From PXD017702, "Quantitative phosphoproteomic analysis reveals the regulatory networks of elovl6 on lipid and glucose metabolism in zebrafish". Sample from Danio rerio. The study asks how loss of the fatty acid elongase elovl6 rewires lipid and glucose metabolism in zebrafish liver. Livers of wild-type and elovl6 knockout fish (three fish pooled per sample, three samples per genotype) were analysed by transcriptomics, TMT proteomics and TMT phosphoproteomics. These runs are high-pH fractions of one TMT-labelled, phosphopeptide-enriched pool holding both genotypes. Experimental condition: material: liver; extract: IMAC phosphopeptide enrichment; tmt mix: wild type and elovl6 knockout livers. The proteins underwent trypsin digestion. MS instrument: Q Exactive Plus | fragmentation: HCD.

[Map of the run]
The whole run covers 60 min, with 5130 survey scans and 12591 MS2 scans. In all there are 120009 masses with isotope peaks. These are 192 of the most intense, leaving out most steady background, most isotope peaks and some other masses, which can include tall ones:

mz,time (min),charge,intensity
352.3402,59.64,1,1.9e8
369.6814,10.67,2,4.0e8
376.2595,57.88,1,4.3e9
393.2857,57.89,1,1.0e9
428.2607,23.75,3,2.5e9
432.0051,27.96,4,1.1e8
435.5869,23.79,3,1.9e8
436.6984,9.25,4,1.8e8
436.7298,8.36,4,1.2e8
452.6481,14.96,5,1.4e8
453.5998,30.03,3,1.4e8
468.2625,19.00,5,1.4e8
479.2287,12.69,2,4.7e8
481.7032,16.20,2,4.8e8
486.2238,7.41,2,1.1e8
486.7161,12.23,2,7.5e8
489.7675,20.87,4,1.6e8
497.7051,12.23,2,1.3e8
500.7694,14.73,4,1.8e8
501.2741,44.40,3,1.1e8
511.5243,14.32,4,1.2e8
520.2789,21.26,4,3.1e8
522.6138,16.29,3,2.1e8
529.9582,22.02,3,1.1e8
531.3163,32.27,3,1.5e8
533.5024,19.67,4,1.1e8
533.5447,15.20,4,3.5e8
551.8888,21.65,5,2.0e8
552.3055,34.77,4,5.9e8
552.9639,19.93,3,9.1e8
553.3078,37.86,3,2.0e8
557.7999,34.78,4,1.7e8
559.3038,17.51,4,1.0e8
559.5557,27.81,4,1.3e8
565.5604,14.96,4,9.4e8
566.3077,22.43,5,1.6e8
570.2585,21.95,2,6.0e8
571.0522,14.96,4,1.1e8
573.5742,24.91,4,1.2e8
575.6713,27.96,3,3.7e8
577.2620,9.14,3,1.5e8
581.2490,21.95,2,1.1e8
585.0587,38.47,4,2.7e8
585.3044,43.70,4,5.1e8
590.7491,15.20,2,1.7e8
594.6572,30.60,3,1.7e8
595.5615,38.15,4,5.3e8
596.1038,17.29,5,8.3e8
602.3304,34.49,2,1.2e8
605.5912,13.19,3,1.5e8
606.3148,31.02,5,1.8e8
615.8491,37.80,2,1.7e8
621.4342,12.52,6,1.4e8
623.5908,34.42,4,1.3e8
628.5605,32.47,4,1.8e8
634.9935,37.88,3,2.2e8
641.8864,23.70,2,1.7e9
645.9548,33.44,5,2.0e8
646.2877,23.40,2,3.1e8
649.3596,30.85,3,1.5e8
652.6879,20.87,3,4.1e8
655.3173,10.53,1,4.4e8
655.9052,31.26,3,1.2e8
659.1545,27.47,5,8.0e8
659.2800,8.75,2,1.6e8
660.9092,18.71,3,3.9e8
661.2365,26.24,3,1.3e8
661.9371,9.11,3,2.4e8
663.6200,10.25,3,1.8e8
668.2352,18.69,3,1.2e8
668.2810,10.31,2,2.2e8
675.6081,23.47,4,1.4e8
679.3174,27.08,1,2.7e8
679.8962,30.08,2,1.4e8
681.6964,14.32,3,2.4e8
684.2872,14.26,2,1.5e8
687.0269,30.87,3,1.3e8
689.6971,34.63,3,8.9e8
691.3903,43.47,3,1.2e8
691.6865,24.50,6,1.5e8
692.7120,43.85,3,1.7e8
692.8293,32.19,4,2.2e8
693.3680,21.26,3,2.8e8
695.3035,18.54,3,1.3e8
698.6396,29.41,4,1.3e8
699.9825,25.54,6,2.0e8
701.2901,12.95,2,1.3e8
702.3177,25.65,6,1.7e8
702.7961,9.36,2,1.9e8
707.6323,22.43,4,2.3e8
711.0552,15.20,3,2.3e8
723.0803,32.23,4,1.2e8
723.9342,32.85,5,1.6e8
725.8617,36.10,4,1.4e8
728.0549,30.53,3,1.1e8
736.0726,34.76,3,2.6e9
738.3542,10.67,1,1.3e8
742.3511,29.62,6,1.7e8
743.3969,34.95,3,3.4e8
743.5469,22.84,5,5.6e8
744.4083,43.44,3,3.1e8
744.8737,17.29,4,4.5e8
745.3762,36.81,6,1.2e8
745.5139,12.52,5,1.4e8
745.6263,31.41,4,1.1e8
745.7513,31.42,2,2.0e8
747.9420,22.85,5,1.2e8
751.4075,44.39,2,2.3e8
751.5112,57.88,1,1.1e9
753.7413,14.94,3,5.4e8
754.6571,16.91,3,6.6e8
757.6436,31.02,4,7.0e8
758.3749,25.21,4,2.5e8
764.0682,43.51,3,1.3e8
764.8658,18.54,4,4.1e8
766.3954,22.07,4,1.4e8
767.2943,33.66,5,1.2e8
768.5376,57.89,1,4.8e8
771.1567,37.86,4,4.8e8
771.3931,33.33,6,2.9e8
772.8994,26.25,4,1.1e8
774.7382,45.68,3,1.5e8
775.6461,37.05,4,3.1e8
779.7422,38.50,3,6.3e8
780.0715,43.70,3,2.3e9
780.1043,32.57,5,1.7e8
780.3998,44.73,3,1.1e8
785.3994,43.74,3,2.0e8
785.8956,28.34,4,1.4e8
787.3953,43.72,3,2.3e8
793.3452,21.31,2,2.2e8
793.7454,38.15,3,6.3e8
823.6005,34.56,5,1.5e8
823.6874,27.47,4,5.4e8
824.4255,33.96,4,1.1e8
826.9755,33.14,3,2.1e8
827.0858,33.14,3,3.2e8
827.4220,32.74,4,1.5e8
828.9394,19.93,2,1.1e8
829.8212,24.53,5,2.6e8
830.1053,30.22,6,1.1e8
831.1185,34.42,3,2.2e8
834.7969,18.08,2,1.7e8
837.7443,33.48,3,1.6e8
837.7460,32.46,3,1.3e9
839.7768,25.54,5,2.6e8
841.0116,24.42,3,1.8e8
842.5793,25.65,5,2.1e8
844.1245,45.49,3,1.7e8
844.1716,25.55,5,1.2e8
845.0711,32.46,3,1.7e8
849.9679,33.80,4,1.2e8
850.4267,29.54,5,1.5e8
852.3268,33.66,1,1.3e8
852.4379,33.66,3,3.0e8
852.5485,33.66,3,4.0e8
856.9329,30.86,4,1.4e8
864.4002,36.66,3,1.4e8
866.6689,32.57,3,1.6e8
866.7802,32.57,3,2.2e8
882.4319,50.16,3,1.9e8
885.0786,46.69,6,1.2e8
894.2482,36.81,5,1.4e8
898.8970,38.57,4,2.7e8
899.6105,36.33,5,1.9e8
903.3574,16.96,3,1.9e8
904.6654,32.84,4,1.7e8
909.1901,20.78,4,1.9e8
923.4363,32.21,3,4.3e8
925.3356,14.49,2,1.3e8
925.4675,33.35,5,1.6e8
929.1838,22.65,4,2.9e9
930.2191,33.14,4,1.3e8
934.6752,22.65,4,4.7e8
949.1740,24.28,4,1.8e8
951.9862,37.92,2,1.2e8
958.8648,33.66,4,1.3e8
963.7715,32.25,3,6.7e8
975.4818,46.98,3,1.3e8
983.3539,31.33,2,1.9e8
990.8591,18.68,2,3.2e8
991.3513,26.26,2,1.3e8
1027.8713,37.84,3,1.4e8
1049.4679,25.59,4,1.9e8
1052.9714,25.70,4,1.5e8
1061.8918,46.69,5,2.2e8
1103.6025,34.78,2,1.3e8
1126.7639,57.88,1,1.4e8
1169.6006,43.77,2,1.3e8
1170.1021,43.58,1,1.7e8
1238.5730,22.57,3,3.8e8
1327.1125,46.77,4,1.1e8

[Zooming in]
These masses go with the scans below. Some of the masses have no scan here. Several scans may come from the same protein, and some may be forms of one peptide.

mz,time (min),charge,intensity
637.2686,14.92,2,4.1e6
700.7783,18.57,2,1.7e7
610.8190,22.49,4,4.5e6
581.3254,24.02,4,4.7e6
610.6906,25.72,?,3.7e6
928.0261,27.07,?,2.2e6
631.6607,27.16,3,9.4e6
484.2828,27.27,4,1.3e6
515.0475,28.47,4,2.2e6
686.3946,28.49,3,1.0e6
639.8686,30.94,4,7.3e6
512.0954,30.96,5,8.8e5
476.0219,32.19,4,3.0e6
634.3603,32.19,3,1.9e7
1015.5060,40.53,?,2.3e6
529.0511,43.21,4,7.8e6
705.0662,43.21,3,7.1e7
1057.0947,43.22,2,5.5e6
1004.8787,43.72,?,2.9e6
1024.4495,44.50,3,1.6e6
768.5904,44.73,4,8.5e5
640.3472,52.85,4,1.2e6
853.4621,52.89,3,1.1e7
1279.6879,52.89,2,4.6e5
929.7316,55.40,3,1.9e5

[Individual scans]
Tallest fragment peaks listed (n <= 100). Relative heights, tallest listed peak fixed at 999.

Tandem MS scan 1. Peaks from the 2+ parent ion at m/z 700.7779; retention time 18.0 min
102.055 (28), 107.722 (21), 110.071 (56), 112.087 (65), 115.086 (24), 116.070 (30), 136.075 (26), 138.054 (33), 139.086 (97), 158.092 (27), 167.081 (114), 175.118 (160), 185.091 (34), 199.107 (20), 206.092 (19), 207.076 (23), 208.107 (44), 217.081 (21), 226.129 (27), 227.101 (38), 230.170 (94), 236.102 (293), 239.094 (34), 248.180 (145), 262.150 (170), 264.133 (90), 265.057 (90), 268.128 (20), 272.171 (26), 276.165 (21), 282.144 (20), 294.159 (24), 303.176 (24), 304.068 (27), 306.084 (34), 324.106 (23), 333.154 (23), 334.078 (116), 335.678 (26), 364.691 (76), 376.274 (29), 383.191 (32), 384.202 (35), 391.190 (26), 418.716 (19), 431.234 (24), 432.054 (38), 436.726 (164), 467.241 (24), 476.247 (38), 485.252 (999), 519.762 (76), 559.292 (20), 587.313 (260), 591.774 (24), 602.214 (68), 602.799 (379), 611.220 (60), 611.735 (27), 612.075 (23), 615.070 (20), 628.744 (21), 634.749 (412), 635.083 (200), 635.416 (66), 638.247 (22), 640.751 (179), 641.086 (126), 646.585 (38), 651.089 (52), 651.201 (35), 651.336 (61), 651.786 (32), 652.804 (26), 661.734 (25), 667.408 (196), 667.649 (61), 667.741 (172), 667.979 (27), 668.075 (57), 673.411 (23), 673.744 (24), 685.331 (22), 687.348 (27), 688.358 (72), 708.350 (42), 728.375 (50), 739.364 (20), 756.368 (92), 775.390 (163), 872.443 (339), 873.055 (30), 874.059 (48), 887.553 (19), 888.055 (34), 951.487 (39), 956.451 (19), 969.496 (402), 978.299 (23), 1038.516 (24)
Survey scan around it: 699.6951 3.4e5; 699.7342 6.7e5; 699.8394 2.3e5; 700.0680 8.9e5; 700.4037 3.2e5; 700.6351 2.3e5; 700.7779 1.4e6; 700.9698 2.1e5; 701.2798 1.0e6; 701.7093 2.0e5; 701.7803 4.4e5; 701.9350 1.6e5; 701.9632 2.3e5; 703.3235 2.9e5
Fragment annotation: none made
Best hit: no confident match

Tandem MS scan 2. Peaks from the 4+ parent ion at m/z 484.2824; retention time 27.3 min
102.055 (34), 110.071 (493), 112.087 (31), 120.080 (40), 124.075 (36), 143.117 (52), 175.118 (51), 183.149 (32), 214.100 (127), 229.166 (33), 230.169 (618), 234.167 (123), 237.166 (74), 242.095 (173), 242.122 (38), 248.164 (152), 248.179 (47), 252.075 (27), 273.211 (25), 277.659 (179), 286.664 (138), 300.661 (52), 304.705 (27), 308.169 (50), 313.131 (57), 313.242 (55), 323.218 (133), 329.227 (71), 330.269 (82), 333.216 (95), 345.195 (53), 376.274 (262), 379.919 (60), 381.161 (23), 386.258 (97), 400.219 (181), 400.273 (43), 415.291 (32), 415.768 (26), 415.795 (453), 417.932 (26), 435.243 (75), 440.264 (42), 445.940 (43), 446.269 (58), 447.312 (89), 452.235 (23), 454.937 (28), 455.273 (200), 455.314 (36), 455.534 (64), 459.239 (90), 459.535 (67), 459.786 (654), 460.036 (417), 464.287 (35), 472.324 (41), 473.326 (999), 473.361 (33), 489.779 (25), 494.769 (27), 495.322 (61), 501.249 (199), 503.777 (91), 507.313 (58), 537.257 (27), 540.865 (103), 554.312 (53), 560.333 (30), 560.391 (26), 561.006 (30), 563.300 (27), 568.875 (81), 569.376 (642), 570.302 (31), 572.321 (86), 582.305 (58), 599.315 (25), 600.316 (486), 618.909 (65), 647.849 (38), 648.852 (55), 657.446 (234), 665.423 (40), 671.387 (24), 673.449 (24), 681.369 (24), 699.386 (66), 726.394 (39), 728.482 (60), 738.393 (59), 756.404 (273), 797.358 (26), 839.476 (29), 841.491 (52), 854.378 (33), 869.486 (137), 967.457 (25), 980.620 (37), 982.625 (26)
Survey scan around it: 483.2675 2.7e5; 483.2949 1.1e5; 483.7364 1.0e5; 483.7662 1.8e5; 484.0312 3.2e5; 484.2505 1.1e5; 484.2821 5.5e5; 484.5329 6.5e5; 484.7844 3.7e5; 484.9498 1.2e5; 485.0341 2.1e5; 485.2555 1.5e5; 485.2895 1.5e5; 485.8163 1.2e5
Fragment annotation:
- 376.274: y1
- 473.326: y2
- 237.166: y2 2+
- 415.795: y3 2+
- 323.218: y4 3+
- 540.865: y5 2+
- 569.376: y6 2+
- 379.919: y6 3+
- 618.909: y7 2+
- 345.195: b1
- 797.358: b5
- 854.378: b6
- 967.457: b7
- 455.314: y2-H2O
- 501.249: b3-H3PO4
- 600.316: b4-H3PO4
- 699.386: b5-H3PO4
- 756.404: b6-H3PO4
- 869.486: b7-H3PO4
- 503.777: b8-H3PO4 2+
- 459.786: precursor-H3PO4 4+
- 308.169: int(GIH)
- 495.322: int(HK(tmt))
- 665.423: int(GIHK(tmt))
- 110.071: immonium H
- 230.169: tag ion
- 460.036: precursor-H3PO4 4+ M+1
Best hit: (tmt)-DS(ph)SVVGIHK(tmt)PK(tmt)
Certainty: low, 50%
Other candidates: (tmt)-DSS(ph)VVGIHK(tmt)PK(tmt), low, 50%
The doubt is over which residue is modified.

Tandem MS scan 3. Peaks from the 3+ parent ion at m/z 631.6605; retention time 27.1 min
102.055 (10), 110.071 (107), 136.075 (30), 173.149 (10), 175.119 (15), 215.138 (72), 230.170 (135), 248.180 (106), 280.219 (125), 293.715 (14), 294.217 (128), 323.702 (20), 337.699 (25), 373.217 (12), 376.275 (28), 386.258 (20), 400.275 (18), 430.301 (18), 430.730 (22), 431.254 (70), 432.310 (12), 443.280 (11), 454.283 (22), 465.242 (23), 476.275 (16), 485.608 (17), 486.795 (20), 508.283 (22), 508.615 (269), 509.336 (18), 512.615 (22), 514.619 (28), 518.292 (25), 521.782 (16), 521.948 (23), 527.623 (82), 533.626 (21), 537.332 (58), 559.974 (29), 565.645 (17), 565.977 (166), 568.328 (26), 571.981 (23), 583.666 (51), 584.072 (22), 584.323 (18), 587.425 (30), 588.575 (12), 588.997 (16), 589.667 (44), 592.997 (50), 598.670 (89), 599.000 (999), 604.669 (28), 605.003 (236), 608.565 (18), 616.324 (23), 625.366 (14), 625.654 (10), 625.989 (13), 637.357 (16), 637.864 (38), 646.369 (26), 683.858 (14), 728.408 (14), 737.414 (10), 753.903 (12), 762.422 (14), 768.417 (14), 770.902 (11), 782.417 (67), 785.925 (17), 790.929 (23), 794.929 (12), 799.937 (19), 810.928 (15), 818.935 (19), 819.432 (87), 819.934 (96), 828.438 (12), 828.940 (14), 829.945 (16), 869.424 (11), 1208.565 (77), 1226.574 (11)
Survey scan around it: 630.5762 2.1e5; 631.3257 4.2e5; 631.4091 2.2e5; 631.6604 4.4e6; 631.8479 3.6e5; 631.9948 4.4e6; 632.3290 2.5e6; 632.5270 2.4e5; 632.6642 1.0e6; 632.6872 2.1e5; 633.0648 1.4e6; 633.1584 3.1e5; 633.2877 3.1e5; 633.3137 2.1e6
Fragment annotation:
- 215.138: y2
- 587.425: b1
- 294.217: b1 2+
- 386.258: b3 2+
- 443.280: b4 2+
- 486.795: b5 2+
- 568.328: b6 2+
- 1208.565: y11-H3PO4
- 637.864: b7-NH3 2+
- 762.422: b9-H3PO4 2+
- 790.929: b10-H3PO4 2+
- 599.000: precursor-H3PO4 3+
- 625.654: precursor-H2O 3+
- 136.075: immonium Y
- 230.170: tag ion
- 625.989: precursor-H2O 3+ M+1
Best hit: (tmt)-K(tmt)PSNSYRYS(ph)GPV
Certainty: high, 99%

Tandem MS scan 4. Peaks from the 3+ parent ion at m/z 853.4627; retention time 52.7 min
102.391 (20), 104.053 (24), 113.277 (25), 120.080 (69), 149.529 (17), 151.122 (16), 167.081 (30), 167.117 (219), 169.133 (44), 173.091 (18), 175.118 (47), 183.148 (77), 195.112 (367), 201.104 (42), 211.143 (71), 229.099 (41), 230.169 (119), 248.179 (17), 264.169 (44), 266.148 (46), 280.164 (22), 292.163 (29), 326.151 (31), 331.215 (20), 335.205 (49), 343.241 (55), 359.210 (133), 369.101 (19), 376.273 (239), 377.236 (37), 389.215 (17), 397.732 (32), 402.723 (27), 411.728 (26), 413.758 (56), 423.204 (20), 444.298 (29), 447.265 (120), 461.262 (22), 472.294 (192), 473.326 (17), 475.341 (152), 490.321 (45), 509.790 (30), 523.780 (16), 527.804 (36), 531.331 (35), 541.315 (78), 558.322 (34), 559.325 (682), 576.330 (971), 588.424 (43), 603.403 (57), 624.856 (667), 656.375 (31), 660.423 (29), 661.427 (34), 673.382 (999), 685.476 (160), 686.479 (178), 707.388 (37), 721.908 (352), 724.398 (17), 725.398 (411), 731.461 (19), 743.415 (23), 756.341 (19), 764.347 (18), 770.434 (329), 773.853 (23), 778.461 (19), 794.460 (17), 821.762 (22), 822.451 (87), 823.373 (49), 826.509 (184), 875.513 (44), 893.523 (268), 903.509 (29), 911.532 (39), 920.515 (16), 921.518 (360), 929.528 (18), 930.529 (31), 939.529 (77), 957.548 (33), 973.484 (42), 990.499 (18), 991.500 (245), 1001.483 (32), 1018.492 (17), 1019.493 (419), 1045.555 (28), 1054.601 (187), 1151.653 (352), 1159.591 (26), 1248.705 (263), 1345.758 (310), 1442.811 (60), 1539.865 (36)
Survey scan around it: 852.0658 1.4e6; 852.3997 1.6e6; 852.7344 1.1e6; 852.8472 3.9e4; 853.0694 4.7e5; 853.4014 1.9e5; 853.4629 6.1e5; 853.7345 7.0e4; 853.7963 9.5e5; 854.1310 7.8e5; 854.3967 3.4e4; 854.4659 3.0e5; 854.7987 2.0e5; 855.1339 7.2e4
Fragment annotation:
- 175.118: y1
- 826.509: y7
- 413.758: y7 2+
- 957.548: y8
- 1054.601: y9
- 527.804: y9 2+
- 1151.653: y10
- 576.330: y10 2+
- 1248.705: y11
- 624.856: y11 2+
- 1345.758: y12
- 673.382: y12 2+
- 1442.811: y13
- 721.908: y13 2+
- 1539.865: y14
- 770.434: y14 2+
- 359.210: b1
- 472.294: b2
- 559.325: b3
- 656.375: b4
- 823.373: b5
- 1019.493: b7
- 939.529: y8-H2O
- 541.315: b3-H2O
- 725.398: b5-H3PO4
- 822.451: b6-H3PO4
- 921.518: b7-H3PO4
- 1001.483: b7-H2O
- 331.215: a1
- 444.298: a2
- 531.331: a3
- 991.500: a7
- 167.117: int(PP-CO)
- 195.112: int(PP)
- 201.104: int(PM-CO)
- 229.099: int(PM)
- 292.163: int(PPP)
- 326.151: int(PPM)
- 389.215: int(PPPP)
- 423.204: int(PPPM)
- 104.053: immonium M
- 230.169: tag ion
Best hit: (tmt)-ELSPS(ph)PVPPPPPPMPSLLQLR
Certainty: high, 99%

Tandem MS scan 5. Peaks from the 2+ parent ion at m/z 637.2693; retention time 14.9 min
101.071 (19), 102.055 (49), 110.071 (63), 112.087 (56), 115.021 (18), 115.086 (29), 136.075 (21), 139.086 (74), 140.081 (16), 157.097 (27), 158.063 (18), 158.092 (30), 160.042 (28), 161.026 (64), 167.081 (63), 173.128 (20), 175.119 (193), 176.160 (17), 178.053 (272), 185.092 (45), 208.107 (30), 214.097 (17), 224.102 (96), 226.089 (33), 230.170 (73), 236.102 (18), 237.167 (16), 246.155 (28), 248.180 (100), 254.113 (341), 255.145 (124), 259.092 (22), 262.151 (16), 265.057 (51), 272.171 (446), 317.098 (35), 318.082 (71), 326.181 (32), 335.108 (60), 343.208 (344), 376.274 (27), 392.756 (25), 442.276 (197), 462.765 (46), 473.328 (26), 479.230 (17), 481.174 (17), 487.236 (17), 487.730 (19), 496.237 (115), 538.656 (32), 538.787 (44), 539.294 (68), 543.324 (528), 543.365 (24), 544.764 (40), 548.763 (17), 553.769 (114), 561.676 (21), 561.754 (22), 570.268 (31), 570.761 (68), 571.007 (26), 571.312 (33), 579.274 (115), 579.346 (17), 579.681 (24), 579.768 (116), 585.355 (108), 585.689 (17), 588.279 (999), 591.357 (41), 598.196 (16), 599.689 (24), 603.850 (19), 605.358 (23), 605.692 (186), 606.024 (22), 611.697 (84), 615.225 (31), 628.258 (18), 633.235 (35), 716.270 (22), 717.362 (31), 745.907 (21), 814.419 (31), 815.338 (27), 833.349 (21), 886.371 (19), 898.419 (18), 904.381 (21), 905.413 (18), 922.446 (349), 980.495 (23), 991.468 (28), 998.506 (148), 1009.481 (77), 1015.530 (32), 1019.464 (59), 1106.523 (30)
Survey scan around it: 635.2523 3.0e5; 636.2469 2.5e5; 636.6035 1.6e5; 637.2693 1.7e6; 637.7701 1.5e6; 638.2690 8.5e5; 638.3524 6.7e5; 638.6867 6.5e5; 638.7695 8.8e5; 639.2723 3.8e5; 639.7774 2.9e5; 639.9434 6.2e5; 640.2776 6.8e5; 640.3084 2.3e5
Fragment annotation: none made
Best hit: none found

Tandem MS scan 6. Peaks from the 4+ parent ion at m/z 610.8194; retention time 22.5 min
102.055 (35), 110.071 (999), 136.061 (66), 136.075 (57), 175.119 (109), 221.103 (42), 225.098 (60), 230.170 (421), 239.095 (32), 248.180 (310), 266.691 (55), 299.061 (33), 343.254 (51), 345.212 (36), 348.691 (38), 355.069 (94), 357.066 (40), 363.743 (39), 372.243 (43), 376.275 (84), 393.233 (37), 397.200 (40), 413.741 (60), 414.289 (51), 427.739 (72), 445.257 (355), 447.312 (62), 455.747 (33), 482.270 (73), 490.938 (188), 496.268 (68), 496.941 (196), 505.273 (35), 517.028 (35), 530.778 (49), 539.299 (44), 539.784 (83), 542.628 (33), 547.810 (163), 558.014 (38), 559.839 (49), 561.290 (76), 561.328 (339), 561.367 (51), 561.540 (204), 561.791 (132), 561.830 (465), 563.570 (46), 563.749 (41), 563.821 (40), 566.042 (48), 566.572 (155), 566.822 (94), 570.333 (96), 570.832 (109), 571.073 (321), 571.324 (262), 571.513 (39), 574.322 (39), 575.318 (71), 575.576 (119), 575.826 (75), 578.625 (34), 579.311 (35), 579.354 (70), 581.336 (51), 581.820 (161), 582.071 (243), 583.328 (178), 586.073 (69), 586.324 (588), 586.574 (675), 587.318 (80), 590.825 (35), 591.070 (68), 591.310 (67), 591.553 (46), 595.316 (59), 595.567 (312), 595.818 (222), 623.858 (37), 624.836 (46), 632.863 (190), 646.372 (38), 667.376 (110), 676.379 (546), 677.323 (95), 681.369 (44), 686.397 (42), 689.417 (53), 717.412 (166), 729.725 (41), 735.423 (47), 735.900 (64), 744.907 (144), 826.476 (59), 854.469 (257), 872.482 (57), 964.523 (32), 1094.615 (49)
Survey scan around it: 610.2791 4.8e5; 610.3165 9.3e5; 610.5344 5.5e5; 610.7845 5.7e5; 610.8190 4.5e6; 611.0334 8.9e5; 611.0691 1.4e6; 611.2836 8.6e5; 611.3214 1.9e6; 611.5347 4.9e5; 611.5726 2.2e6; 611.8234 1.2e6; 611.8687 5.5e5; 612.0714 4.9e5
Fragment annotation:
- 175.119: y1
- 266.691: y2 2+
- 1094.615: y7
- 547.810: y7 2+
- 583.328: y8 2+
- 632.863: y9 2+
- 676.379: y10 2+
- 744.907: y11 2+
- 496.941: y11 3+
- 542.628: y12 3+
- 343.254: b1
- 414.289: b2
- 539.299: y7-NH3 2+
- 574.322: y8-H2O 2+
- 623.858: y9-H2O 2+
- 667.376: y10-H2O 2+
- 735.900: y11-H2O 2+
- 646.372: b4-H3PO4
- 717.412: b5-H3PO4
- 854.469: b6-H3PO4
- 427.739: b6-H3PO4 2+
- 496.268: b7-H3PO4 2+
- 539.784: b8-H3PO4 2+
- 624.836: b10-H3PO4 2+
- 586.324: precursor-H3PO4 4+
- 110.071: immonium H
- 136.075: immonium Y
- 230.170: tag ion
- 586.574: precursor-H3PO4 4+ M+1
Best hit: (tmt)-IAYS(ph)AHHSVAPSTYNK(tmt)R
Certainty: medium, 70%
Other candidates: (tmt)-IAYSAHHS(ph)VAPSTYNK(tmt)R, very low, 25%
The doubt is over which residue is modified.

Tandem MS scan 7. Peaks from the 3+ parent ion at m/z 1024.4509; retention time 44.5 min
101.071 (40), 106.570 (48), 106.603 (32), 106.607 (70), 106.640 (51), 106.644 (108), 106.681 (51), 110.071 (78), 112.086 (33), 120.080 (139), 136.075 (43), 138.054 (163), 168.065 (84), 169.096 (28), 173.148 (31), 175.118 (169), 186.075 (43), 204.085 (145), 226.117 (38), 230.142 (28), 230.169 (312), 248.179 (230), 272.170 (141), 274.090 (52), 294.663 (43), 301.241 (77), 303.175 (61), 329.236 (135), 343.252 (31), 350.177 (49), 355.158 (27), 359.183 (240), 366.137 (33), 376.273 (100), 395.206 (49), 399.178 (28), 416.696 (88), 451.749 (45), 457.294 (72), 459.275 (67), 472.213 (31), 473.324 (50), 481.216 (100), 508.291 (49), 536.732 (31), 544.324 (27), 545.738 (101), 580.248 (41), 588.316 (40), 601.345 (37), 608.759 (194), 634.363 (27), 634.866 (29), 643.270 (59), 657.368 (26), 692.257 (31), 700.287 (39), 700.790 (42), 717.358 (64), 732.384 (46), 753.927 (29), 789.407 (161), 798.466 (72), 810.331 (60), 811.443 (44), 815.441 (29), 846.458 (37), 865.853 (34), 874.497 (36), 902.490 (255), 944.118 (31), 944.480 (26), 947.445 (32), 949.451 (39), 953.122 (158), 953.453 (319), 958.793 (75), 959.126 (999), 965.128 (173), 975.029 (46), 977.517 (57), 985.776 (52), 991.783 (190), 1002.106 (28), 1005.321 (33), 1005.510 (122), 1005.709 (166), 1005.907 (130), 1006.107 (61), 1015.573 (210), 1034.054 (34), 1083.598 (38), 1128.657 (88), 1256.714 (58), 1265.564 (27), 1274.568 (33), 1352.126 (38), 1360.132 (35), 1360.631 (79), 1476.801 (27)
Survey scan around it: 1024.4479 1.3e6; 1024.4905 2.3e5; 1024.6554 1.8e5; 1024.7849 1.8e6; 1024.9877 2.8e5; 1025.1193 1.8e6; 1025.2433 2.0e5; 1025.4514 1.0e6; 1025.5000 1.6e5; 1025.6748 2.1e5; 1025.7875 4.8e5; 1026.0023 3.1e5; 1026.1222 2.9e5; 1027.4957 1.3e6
Fragment annotation:
- 175.118: y1
- 303.175: y2
- 459.275: y3
- 230.142: y3 2+
- 588.316: y4
- 294.663: y4 2+
- 717.358: y5
- 359.183: y5 2+
- 416.696: y6 2+
- 481.216: y7 2+
- 545.738: y8 2+
- 329.236: b1
- 457.294: b2
- 544.324: b3
- 601.345: b4
- 732.384: b5
- 789.407: b6
- 902.490: b7
- 1015.573: b8
- 1128.657: b9
- 1256.714: b10
- 1476.801: b12
- 350.177: y5-H2O 2+
- 472.213: y7-H2O 2+
- 536.732: y8-H2O 2+
- 580.248: y9-H3PO4 2+
- 608.759: y10-H3PO4 2+
- 692.257: y11-H3PO4 2+
- 301.241: a1
- 874.497: a7
- 991.783: precursor-H3PO4 3+
- 101.071: immonium Q
- 112.086: immonium R-NH3
- 136.075: immonium Y
- 230.169: tag ion
Best hit: (tmt)-VQSGMGLILQGYNS(ph)GS(ph)EEDEERQR
Certainty: high, 98%

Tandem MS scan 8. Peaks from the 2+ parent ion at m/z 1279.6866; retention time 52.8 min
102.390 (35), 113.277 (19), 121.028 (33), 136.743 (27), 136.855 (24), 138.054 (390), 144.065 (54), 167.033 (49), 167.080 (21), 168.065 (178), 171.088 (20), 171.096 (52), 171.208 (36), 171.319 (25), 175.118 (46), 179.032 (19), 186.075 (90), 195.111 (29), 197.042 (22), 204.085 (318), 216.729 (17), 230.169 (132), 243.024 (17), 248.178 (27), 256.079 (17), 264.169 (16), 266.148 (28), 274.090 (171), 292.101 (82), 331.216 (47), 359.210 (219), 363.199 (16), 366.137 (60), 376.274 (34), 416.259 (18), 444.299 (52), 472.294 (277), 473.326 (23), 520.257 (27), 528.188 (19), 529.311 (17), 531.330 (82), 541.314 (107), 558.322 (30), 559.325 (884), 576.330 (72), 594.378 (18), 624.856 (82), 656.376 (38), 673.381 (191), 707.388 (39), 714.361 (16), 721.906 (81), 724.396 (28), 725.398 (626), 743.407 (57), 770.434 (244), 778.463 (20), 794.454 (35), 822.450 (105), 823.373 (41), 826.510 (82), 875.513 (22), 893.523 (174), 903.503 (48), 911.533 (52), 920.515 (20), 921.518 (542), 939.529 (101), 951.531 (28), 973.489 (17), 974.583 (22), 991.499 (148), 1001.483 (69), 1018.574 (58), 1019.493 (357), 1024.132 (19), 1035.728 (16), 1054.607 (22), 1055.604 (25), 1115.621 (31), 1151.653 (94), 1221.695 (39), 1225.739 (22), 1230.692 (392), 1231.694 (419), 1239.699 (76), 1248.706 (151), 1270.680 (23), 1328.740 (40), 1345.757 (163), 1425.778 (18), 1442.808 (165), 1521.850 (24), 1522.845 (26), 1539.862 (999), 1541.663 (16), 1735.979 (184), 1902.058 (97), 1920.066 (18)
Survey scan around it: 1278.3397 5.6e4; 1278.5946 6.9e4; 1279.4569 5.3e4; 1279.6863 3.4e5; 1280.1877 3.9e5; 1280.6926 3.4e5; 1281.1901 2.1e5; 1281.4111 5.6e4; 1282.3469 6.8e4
Same neutral mass as scan 4, in a different charge state and at about the same time. Shared peaks include scan 4's y11, y11 2+, y12, y12 2+, y13, y13 2+, y14 and y14 2+.
Fragment annotation:
- 175.118: y1
- 416.259: y3
- 826.510: y7
- 1054.607: y9
- 1151.653: y10
- 576.330: y10 2+
- 1248.706: y11
- 624.856: y11 2+
- 1345.757: y12
- 673.381: y12 2+
- 1442.808: y13
- 721.906: y13 2+
- 1539.862: y14
- 770.434: y14 2+
- 1735.979: y16
- 359.210: b1
- 472.294: b2
- 559.325: b3
- 656.376: b4
- 823.373: b5
- 1019.493: b7
- 1328.740: y12-NH3
- 1425.778: y13-NH3
- 1521.850: y14-H2O
- 1522.845: y14-NH3
- 1902.058: y18-H3PO4
- 951.531: y18-H3PO4 2+
- 541.314: b3-H2O
- 725.398: b5-H3PO4
- 822.450: b6-H3PO4
- 921.518: b7-H3PO4
- 1001.483: b7-H2O
- 1018.574: b8-H3PO4
- 1115.621: b9-H3PO4
- 331.216: a1
- 444.299: a2
- 531.330: a3
- 991.499: a7
- 1230.692: precursor-H3PO4 2+
- 1270.680: precursor-H2O 2+
- 195.111: int(PP)
- 520.257: int(PPPPM)
- 230.169: tag ion
- 1055.604: y9 M+1
Best hit: (tmt)-ELSPS(ph)PVPPPPPPMPSLLQLR
Certainty: high, 99%

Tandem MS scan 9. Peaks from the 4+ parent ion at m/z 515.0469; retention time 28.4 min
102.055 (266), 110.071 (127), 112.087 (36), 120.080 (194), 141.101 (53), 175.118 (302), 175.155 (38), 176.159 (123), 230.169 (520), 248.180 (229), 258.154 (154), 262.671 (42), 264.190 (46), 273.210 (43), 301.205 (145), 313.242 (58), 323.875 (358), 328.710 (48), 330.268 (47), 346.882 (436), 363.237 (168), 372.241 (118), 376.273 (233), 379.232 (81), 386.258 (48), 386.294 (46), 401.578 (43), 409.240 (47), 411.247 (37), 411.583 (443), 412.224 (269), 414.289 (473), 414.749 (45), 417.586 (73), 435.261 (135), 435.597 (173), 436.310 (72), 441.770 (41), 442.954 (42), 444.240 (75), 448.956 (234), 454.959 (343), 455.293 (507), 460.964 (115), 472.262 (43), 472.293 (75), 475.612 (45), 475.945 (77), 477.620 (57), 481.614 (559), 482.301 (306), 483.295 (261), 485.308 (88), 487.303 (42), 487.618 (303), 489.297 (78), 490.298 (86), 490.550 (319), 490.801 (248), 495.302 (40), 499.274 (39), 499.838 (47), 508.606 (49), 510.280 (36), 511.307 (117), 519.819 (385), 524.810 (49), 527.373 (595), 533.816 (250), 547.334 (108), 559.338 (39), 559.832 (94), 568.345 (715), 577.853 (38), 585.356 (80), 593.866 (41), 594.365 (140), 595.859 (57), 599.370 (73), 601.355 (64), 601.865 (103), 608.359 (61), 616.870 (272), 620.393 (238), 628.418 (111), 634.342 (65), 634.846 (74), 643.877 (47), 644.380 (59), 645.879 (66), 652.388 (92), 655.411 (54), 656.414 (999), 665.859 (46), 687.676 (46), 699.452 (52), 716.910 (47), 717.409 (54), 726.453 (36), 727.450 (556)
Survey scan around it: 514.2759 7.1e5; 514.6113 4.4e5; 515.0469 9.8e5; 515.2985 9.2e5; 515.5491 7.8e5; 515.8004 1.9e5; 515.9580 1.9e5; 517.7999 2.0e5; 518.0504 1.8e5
Fragment annotation:
- 175.118: y1
- 258.154: y4 2+
- 485.308: y6 2+
- 323.875: y6 3+
- 665.859: y9 2+
- 444.240: y9 3+
- 301.205: b1
- 414.289: b2
- 527.373: b3
- 656.414: b4
- 727.450: b5
- 519.819: y7-H3PO4 2+
- 568.345: y8-H3PO4 2+
- 616.870: y9-H3PO4 2+
- 652.388: y10-H3PO4 2+
- 716.910: y11-H3PO4 2+
- 273.210: a1
- 386.294: a2
- 628.418: a4
- 699.452: a5
- 490.550: precursor-H3PO4 4+
- 102.055: immonium E
- 112.087: immonium R-NH3
- 230.169: tag ion
- 490.801: precursor-H3PO4 4+ M+1
- 717.409: y11-H3PO4 2+ M+1
Best hit: (tmt)-ALLEAPPS(ph)PK(tmt)PSRR
Certainty: high, 98%

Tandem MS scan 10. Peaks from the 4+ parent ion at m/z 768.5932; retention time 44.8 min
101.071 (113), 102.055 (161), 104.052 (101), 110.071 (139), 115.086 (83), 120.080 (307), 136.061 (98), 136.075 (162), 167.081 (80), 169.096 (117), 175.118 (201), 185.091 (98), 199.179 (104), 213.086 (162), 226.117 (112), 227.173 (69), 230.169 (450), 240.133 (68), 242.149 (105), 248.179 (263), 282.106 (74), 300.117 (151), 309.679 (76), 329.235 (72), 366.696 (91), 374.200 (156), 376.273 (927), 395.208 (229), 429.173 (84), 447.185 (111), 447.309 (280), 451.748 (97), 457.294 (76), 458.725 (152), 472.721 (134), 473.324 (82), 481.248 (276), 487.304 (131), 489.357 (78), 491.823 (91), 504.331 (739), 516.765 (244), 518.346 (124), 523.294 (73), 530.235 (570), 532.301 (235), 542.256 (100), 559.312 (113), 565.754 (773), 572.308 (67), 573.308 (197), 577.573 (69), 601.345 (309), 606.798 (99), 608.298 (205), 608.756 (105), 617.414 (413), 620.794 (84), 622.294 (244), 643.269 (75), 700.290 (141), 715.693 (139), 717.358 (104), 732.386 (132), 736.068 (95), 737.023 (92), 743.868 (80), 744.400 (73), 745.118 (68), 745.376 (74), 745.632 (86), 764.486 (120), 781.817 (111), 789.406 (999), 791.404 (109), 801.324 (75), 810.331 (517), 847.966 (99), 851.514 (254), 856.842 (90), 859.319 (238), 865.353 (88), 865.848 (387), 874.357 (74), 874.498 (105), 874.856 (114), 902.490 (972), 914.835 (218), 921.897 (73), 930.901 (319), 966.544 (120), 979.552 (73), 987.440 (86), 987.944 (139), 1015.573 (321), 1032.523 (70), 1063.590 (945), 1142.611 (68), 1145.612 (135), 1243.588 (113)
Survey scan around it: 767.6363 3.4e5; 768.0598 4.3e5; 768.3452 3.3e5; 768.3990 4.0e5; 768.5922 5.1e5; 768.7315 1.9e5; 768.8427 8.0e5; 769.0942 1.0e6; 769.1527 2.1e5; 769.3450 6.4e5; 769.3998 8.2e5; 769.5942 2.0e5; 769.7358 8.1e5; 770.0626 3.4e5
The same neutral mass as scan 7, at another charge and at about the same time. The peaks in common include that scan's b2, b4, b5, b6, b7, b8, y1 and y5.
Fragment annotation:
- 175.118: y1
- 717.358: y5
- 329.235: b1
- 457.294: b2
- 601.345: b4
- 732.386: b5
- 789.406: b6
- 902.490: b7
- 1015.573: b8
- 608.756: y10-H3PO4 2+
- 859.319: y14-H3PO4 2+
- 874.498: a7
- 101.071: immonium Q
- 102.055: immonium E
- 104.052: immonium M
- 136.075: immonium Y
- 230.169: tag ion
Best hit: (tmt)-VQSGMGLILQGYNS(ph)GS(ph)EEDEERQR
Certainty: medium, 65%
Other candidates: (tmt)-VQSGMGLILQGY(ph)NSGS(ph)EEDEERQR, very low, 20%
The doubt is over which residue is modified.

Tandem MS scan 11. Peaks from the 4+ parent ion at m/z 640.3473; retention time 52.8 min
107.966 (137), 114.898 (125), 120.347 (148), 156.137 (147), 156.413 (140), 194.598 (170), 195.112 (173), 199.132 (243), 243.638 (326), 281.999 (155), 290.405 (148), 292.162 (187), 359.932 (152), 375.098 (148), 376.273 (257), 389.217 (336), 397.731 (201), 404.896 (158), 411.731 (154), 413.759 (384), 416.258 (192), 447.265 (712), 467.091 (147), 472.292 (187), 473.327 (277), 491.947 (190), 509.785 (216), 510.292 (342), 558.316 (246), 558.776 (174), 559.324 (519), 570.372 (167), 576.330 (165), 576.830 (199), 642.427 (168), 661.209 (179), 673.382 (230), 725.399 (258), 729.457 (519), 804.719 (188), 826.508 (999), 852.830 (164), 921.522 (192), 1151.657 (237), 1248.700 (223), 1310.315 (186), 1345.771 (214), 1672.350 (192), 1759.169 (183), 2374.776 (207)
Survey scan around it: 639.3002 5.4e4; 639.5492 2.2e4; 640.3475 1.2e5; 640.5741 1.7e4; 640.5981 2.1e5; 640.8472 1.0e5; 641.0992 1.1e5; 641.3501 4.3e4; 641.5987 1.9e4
Same neutral mass as scan 8, at another charge and at about the same time. The peaks in common include scan 8's b2, b3, y3, y7, y10, y10 2+, y11 and y12 2+.
Fragment annotation:
- 416.258: y3
- 642.427: y5
- 729.457: y6
- 826.508: y7
- 413.759: y7 2+
- 1151.657: y10
- 576.330: y10 2+
- 1248.700: y11
- 673.382: y12 2+
- 472.292: b2
- 559.324: b3
- 725.399: b5-H3PO4
- 921.522: b7-H3PO4
- 292.162: int(PPP)
- 389.217: int(PPPP)
- 576.830: y10 2+ M+1
Best hit: (tmt)-ELSPS(ph)PVPPPPPPMPSLLQLR
Certainty: high, 98%

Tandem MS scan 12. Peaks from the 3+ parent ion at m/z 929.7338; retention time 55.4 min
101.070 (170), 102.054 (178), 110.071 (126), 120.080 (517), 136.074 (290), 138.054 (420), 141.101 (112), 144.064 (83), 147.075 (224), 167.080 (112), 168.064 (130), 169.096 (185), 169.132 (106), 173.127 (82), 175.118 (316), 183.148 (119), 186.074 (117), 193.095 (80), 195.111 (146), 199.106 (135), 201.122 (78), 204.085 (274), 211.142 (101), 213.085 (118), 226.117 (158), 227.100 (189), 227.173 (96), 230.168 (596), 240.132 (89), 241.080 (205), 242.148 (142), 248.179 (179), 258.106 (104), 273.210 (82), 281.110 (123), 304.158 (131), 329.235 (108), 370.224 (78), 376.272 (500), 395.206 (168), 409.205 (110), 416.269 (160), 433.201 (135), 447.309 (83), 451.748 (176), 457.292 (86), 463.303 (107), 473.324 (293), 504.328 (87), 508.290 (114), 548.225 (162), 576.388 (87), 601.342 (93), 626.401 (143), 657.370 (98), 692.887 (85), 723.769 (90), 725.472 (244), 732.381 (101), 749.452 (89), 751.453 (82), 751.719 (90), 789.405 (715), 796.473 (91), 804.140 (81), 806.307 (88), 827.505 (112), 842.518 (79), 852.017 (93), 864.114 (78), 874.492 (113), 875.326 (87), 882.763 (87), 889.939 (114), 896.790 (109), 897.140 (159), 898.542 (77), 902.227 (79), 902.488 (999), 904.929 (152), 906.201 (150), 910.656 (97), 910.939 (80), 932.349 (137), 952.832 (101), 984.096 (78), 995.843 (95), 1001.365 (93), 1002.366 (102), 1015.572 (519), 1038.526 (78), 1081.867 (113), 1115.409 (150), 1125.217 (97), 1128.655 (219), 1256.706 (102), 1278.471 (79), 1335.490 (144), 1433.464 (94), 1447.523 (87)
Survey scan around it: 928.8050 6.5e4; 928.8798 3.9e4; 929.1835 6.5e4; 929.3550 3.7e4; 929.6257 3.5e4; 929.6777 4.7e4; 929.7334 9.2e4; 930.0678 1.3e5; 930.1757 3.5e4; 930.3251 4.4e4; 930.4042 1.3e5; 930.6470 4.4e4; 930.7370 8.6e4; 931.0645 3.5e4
Relative to scan 7, the neutral mass is about 284.15 Da lighter. Shared peaks include scan 7's b4, b5, b6, b7, b8, b9, b10 and y1. Shifted by that mass: that scan's y4 to 304.158 (y2 here), y5 to 433.201 (y3 here).
Fragment annotation:
- 175.118: y1
- 304.158: y2
- 433.201: y3
- 548.225: y4
- 806.307: y6
- 329.235: b1
- 457.292: b2
- 601.342: b4
- 732.381: b5
- 789.405: b6
- 902.488: b7
- 1015.572: b8
- 1128.655: b9
- 1256.706: b10
- 875.326: y7-H3PO4
- 932.349: y8-H3PO4
- 1433.464: y12-H3PO4
- 874.492: a7
- 101.070: immonium Q
- 102.054: immonium E
- 136.074: immonium Y
- 230.168: tag ion
Best hit: (tmt)-VQSGMGLILQGYNS(ph)GS(ph)EEDEER
Certainty: medium, 75%
Other candidates: (tmt)-VQSGMGLILQGY(ph)NSGS(ph)EEDEER, very low, 20%
The doubt is over which residue is modified.

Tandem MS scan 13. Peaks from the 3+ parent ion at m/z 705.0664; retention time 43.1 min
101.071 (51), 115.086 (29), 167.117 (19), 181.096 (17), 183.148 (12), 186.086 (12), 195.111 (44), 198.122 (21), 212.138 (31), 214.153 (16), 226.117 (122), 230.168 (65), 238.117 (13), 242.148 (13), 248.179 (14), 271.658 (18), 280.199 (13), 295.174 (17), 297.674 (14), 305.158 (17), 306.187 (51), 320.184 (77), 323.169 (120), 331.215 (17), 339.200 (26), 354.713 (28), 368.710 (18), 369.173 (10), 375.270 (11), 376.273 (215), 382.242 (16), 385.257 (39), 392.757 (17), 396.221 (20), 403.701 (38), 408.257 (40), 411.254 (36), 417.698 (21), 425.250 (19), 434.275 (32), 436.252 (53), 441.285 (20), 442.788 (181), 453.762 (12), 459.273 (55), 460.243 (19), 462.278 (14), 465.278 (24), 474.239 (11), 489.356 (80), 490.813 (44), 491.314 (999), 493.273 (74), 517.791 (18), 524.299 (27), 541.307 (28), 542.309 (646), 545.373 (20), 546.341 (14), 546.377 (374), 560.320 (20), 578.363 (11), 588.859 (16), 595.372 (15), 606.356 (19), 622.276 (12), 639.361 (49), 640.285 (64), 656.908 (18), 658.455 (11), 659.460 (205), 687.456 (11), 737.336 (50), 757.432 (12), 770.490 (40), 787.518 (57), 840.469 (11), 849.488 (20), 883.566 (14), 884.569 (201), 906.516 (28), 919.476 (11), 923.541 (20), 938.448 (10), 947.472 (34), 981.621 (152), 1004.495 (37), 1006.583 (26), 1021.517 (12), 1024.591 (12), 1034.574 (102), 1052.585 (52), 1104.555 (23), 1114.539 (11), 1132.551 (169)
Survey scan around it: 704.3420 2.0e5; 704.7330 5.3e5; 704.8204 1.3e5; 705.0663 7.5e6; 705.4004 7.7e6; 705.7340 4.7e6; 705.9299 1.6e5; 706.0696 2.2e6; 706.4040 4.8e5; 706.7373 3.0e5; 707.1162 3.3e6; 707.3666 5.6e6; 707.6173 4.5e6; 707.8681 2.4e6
Fragment annotation:
- 376.273: y1
- 489.356: y2
- 546.377: y3
- 659.460: y4
- 787.518: y5
- 884.569: y6
- 442.788: y6 2+
- 981.621: y7
- 491.314: y7 2+
- 331.215: b1
- 459.273: b2
- 640.285: b3
- 737.336: b4
- 947.472: b6
- 1004.495: b7
- 1132.551: b8
- 770.490: y5-NH3
- 434.275: y6-NH3 2+
- 542.309: b3-H3PO4
- 622.276: b3-H2O
- 639.361: b4-H3PO4
- 906.516: b7-H3PO4
- 1034.574: b8-H3PO4
- 1114.539: b8-H2O
- 919.476: a6
- 1104.555: a8
- 167.117: int(PP-CO)
- 186.086: int(GQ)
- 195.111: int(PP)
- 198.122: int(QP-CO)
- 214.153: int(QL-CO)
- 226.117: int(QP)
- 242.148: int(QL)
- 323.169: int(QPP)
- 339.200: int(PQL)
- 396.221: int(PLGQ)
- 436.252: int(PPQL)
- 493.273: int(PPLGQ)
- 606.356: int(PPQLGL)
- 101.071: immonium Q
- 230.168: tag ion
Best hit: (tmt)-TQT(ph)PPLGQPPQLGLK(tmt)
Certainty: high, 99%

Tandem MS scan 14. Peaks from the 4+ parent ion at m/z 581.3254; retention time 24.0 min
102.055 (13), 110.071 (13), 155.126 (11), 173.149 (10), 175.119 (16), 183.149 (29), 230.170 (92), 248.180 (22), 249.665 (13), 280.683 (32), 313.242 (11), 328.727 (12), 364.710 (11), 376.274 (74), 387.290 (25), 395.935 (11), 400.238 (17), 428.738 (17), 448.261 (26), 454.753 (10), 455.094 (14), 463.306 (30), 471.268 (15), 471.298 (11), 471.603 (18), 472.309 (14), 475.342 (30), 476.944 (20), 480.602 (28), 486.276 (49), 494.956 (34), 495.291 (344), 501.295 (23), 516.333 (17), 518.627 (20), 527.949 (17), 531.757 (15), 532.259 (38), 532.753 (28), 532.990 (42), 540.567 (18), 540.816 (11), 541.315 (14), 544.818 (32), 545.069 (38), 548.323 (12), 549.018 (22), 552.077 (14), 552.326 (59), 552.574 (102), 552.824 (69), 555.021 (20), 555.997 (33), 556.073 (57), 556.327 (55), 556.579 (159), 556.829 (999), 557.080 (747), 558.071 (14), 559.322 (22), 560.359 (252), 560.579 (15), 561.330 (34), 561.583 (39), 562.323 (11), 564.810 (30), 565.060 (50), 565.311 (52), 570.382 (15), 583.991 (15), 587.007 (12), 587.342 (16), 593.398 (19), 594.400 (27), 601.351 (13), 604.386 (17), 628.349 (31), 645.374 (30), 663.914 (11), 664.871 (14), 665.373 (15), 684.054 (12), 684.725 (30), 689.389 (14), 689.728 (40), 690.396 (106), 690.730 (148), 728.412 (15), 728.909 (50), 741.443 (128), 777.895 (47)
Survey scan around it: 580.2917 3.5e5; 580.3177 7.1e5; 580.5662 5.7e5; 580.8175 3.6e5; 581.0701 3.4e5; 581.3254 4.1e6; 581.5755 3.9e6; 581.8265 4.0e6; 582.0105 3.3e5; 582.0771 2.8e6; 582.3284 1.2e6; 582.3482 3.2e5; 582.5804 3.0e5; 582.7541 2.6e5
Fragment annotation:
- 376.274: y1
- 475.342: y2
- 604.386: y3
- 741.443: y4
- 428.738: y5 2+
- 663.914: y7 2+
- 532.990: y9 3+
- 559.322: b3
- 527.949: b9 3+
- 541.315: b3-H2O
- 628.349: b4-H3PO4
- 556.829: precursor-H3PO4 4+
- 102.055: immonium E
- 110.071: immonium H
- 230.170: tag ion
- 557.080: precursor-H3PO4 4+ M+1
Best hit: (tmt)-TLDS(ph)NRLK(tmt)DHEVK(tmt)
Certainty: medium, 75%
Other candidates: (tmt)-T(ph)LDSNRLK(tmt)DHEVK(tmt), very low, 25%
The doubt is over which residue is modified.

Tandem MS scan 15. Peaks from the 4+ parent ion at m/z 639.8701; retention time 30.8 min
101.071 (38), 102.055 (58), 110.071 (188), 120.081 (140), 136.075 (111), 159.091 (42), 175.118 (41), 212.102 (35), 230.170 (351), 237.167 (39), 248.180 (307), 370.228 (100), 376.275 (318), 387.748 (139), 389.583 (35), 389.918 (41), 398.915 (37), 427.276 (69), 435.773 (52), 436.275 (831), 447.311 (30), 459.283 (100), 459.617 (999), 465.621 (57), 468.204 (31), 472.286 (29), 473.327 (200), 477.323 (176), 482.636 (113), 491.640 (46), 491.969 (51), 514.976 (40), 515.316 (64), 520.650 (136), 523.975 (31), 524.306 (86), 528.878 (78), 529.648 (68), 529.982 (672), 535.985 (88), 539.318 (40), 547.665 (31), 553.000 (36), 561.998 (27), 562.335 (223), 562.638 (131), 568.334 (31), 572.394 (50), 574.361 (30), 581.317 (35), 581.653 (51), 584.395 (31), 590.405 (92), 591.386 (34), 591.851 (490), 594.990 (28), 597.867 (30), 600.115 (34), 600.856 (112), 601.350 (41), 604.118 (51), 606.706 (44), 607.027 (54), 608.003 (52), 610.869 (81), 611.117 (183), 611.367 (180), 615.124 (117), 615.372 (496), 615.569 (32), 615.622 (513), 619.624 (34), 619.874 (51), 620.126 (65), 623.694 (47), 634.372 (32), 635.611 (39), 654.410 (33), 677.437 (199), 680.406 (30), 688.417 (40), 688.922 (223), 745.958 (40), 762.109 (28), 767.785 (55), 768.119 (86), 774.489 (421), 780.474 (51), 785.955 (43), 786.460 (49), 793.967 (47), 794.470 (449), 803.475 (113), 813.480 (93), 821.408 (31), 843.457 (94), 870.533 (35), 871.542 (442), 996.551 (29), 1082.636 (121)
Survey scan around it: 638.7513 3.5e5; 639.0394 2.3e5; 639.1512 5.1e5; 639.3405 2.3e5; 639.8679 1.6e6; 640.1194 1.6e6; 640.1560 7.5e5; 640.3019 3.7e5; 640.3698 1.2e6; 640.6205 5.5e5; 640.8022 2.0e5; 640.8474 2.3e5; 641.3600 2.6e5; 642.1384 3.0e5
Fragment annotation:
- 376.275: y1
- 477.323: y2
- 590.405: y3
- 677.437: y4
- 774.489: y5
- 387.748: y5 2+
- 871.542: y6
- 436.275: y6 2+
- 1082.636: y8
- 597.867: b7 2+
- 398.915: b7 3+
- 654.410: b8 2+
- 843.457: b11 2+
- 562.638: b11 3+
- 594.990: b12 3+
- 572.394: y3-H2O
- 688.922: b9-H3PO4 2+
- 794.470: b11-H3PO4 2+
- 615.372: precursor-H3PO4 4+
- 635.611: precursor-NH3 4+
- 102.055: immonium E
- 230.170: tag ion
- 615.622: precursor-H3PO4 4+ M+1
Best hit: (tmt)-GRPPAEK(tmt)LS(ph)PNPPSLTK(tmt)
Certainty: high, 99%

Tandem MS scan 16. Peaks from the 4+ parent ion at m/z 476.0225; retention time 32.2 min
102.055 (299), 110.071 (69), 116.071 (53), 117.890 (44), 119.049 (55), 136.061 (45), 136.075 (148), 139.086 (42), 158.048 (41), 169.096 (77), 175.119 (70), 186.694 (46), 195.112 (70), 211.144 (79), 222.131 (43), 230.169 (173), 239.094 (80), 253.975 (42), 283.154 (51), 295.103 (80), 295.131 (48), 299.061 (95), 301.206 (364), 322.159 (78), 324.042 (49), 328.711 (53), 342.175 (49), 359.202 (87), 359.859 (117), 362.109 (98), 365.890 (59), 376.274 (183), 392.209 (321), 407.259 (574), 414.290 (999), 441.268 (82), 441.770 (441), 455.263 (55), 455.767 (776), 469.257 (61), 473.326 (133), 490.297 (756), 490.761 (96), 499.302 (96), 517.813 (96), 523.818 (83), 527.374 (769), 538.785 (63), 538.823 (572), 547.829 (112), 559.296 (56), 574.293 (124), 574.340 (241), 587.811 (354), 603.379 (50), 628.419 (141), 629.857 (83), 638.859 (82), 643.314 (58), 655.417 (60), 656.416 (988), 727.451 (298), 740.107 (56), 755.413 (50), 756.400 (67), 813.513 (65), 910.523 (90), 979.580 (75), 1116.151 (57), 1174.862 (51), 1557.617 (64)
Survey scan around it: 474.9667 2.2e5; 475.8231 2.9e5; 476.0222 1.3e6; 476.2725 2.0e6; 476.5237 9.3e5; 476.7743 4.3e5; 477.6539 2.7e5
Relative to scan 9, the neutral mass is about 156.10 Da lighter. Recurring here: scan 9's b1, b2, b3, b4, b5 and y1. Moved by the same mass, divided by the ion's charge: that scan's y6 2+ to 407.259 (y5 2+ here), y9 2+ to 587.811 (y8 2+ here), y9 3+ to 392.209 (y8 3+ here).
Fragment annotation:
- 175.119: y1
- 359.202: y3
- 813.513: y5
- 407.259: y5 2+
- 490.761: y6 2+
- 359.859: y7 3+
- 587.811: y8 2+
- 392.209: y8 3+
- 301.206: b1
- 414.290: b2
- 527.374: b3
- 656.416: b4
- 727.451: b5
- 342.175: y3-NH3
- 441.770: y6-H3PO4 2+
- 979.580: y7-H3PO4
- 490.297: y7-H3PO4 2+
- 538.823: y8-H3PO4 2+
- 574.340: y9-H3PO4 2+
- 638.859: y10-H3PO4 2+
- 628.419: a4
- 169.096: int(AP)
- 195.112: int(PP)
- 362.109: int(PPS(ph))
- 102.055: immonium E
- 230.169: tag ion
Best hit: (tmt)-ALLEAPPS(ph)PK(tmt)PSR
Certainty: high, 99%

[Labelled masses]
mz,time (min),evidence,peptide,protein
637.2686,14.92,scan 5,unassigned,-
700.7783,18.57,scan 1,unassigned,-
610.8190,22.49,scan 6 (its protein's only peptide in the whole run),(tmt)-IAYS(ph)AHHSVAPSTYNK(tmt)R (site uncertain),cldn3d (rests on one peptide)
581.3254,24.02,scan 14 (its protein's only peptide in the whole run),(tmt)-TLDS(ph)NRLK(tmt)DHEVK(tmt) (site uncertain),lrpap1 (rests on one peptide)
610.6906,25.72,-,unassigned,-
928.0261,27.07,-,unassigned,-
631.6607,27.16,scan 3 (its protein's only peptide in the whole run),(tmt)-K(tmt)PSNSYRYS(ph)GPV,plpp2b (rests on one peptide)
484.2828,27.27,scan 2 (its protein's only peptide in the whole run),(tmt)-DS(ph)SVVGIHK(tmt)PK(tmt) (site uncertain),si:ch211-137a8.4 (rests on one peptide)
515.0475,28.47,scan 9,(tmt)-ALLEAPPS(ph)PK(tmt)PSRR,phldb1b
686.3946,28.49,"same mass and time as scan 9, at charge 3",(tmt)-ALLEAPPS(ph)PK(tmt)PSRR,phldb1b
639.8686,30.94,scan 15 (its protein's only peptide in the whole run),(tmt)-GRPPAEK(tmt)LS(ph)PNPPSLTK(tmt),smarca4a (rests on one peptide)
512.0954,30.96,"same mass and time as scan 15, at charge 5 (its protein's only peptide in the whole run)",(tmt)-GRPPAEK(tmt)LS(ph)PNPPSLTK(tmt),smarca4a (rests on one peptide)
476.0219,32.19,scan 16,(tmt)-ALLEAPPS(ph)PK(tmt)PSR,phldb1b
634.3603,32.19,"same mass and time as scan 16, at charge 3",(tmt)-ALLEAPPS(ph)PK(tmt)PSR,phldb1b
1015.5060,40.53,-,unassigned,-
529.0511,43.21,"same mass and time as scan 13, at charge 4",(tmt)-TQT(ph)PPLGQPPQLGLK(tmt),eif4g2b
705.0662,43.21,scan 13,(tmt)-TQT(ph)PPLGQPPQLGLK(tmt),eif4g2b
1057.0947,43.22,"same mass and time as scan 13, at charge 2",(tmt)-TQT(ph)PPLGQPPQLGLK(tmt),eif4g2b
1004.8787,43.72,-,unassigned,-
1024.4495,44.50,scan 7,(tmt)-VQSGMGLILQGYNS(ph)GS(ph)EEDEERQR,prpf4bb
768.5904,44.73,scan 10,(tmt)-VQSGMGLILQGYNS(ph)GS(ph)EEDEERQR (site uncertain),prpf4bb
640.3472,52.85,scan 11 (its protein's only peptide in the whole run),(tmt)-ELSPS(ph)PVPPPPPPMPSLLQLR,sorbs2a (rests on one peptide)
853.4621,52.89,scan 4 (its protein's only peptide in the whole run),(tmt)-ELSPS(ph)PVPPPPPPMPSLLQLR,sorbs2a (rests on one peptide)
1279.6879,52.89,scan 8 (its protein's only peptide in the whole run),(tmt)-ELSPS(ph)PVPPPPPPMPSLLQLR,sorbs2a (rests on one peptide)
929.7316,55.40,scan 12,(tmt)-VQSGMGLILQGYNS(ph)GS(ph)EEDEER (site uncertain),prpf4bb

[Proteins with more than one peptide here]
- Scans 7, 10 and 12: 2 peptides of Serine/threonine-protein kinase PRP4 homolog (prpf4bb, A0AB32TIC0). These scans cover residues 156-179 of its 1010 residues.
- Scans 9 and 16: 2 peptides of Pleckstrin homology-like domain family B member 1 isoform X1 (phldb1b, A0AC58HCC6). These scans cover residues 373-386 of its 1595 residues.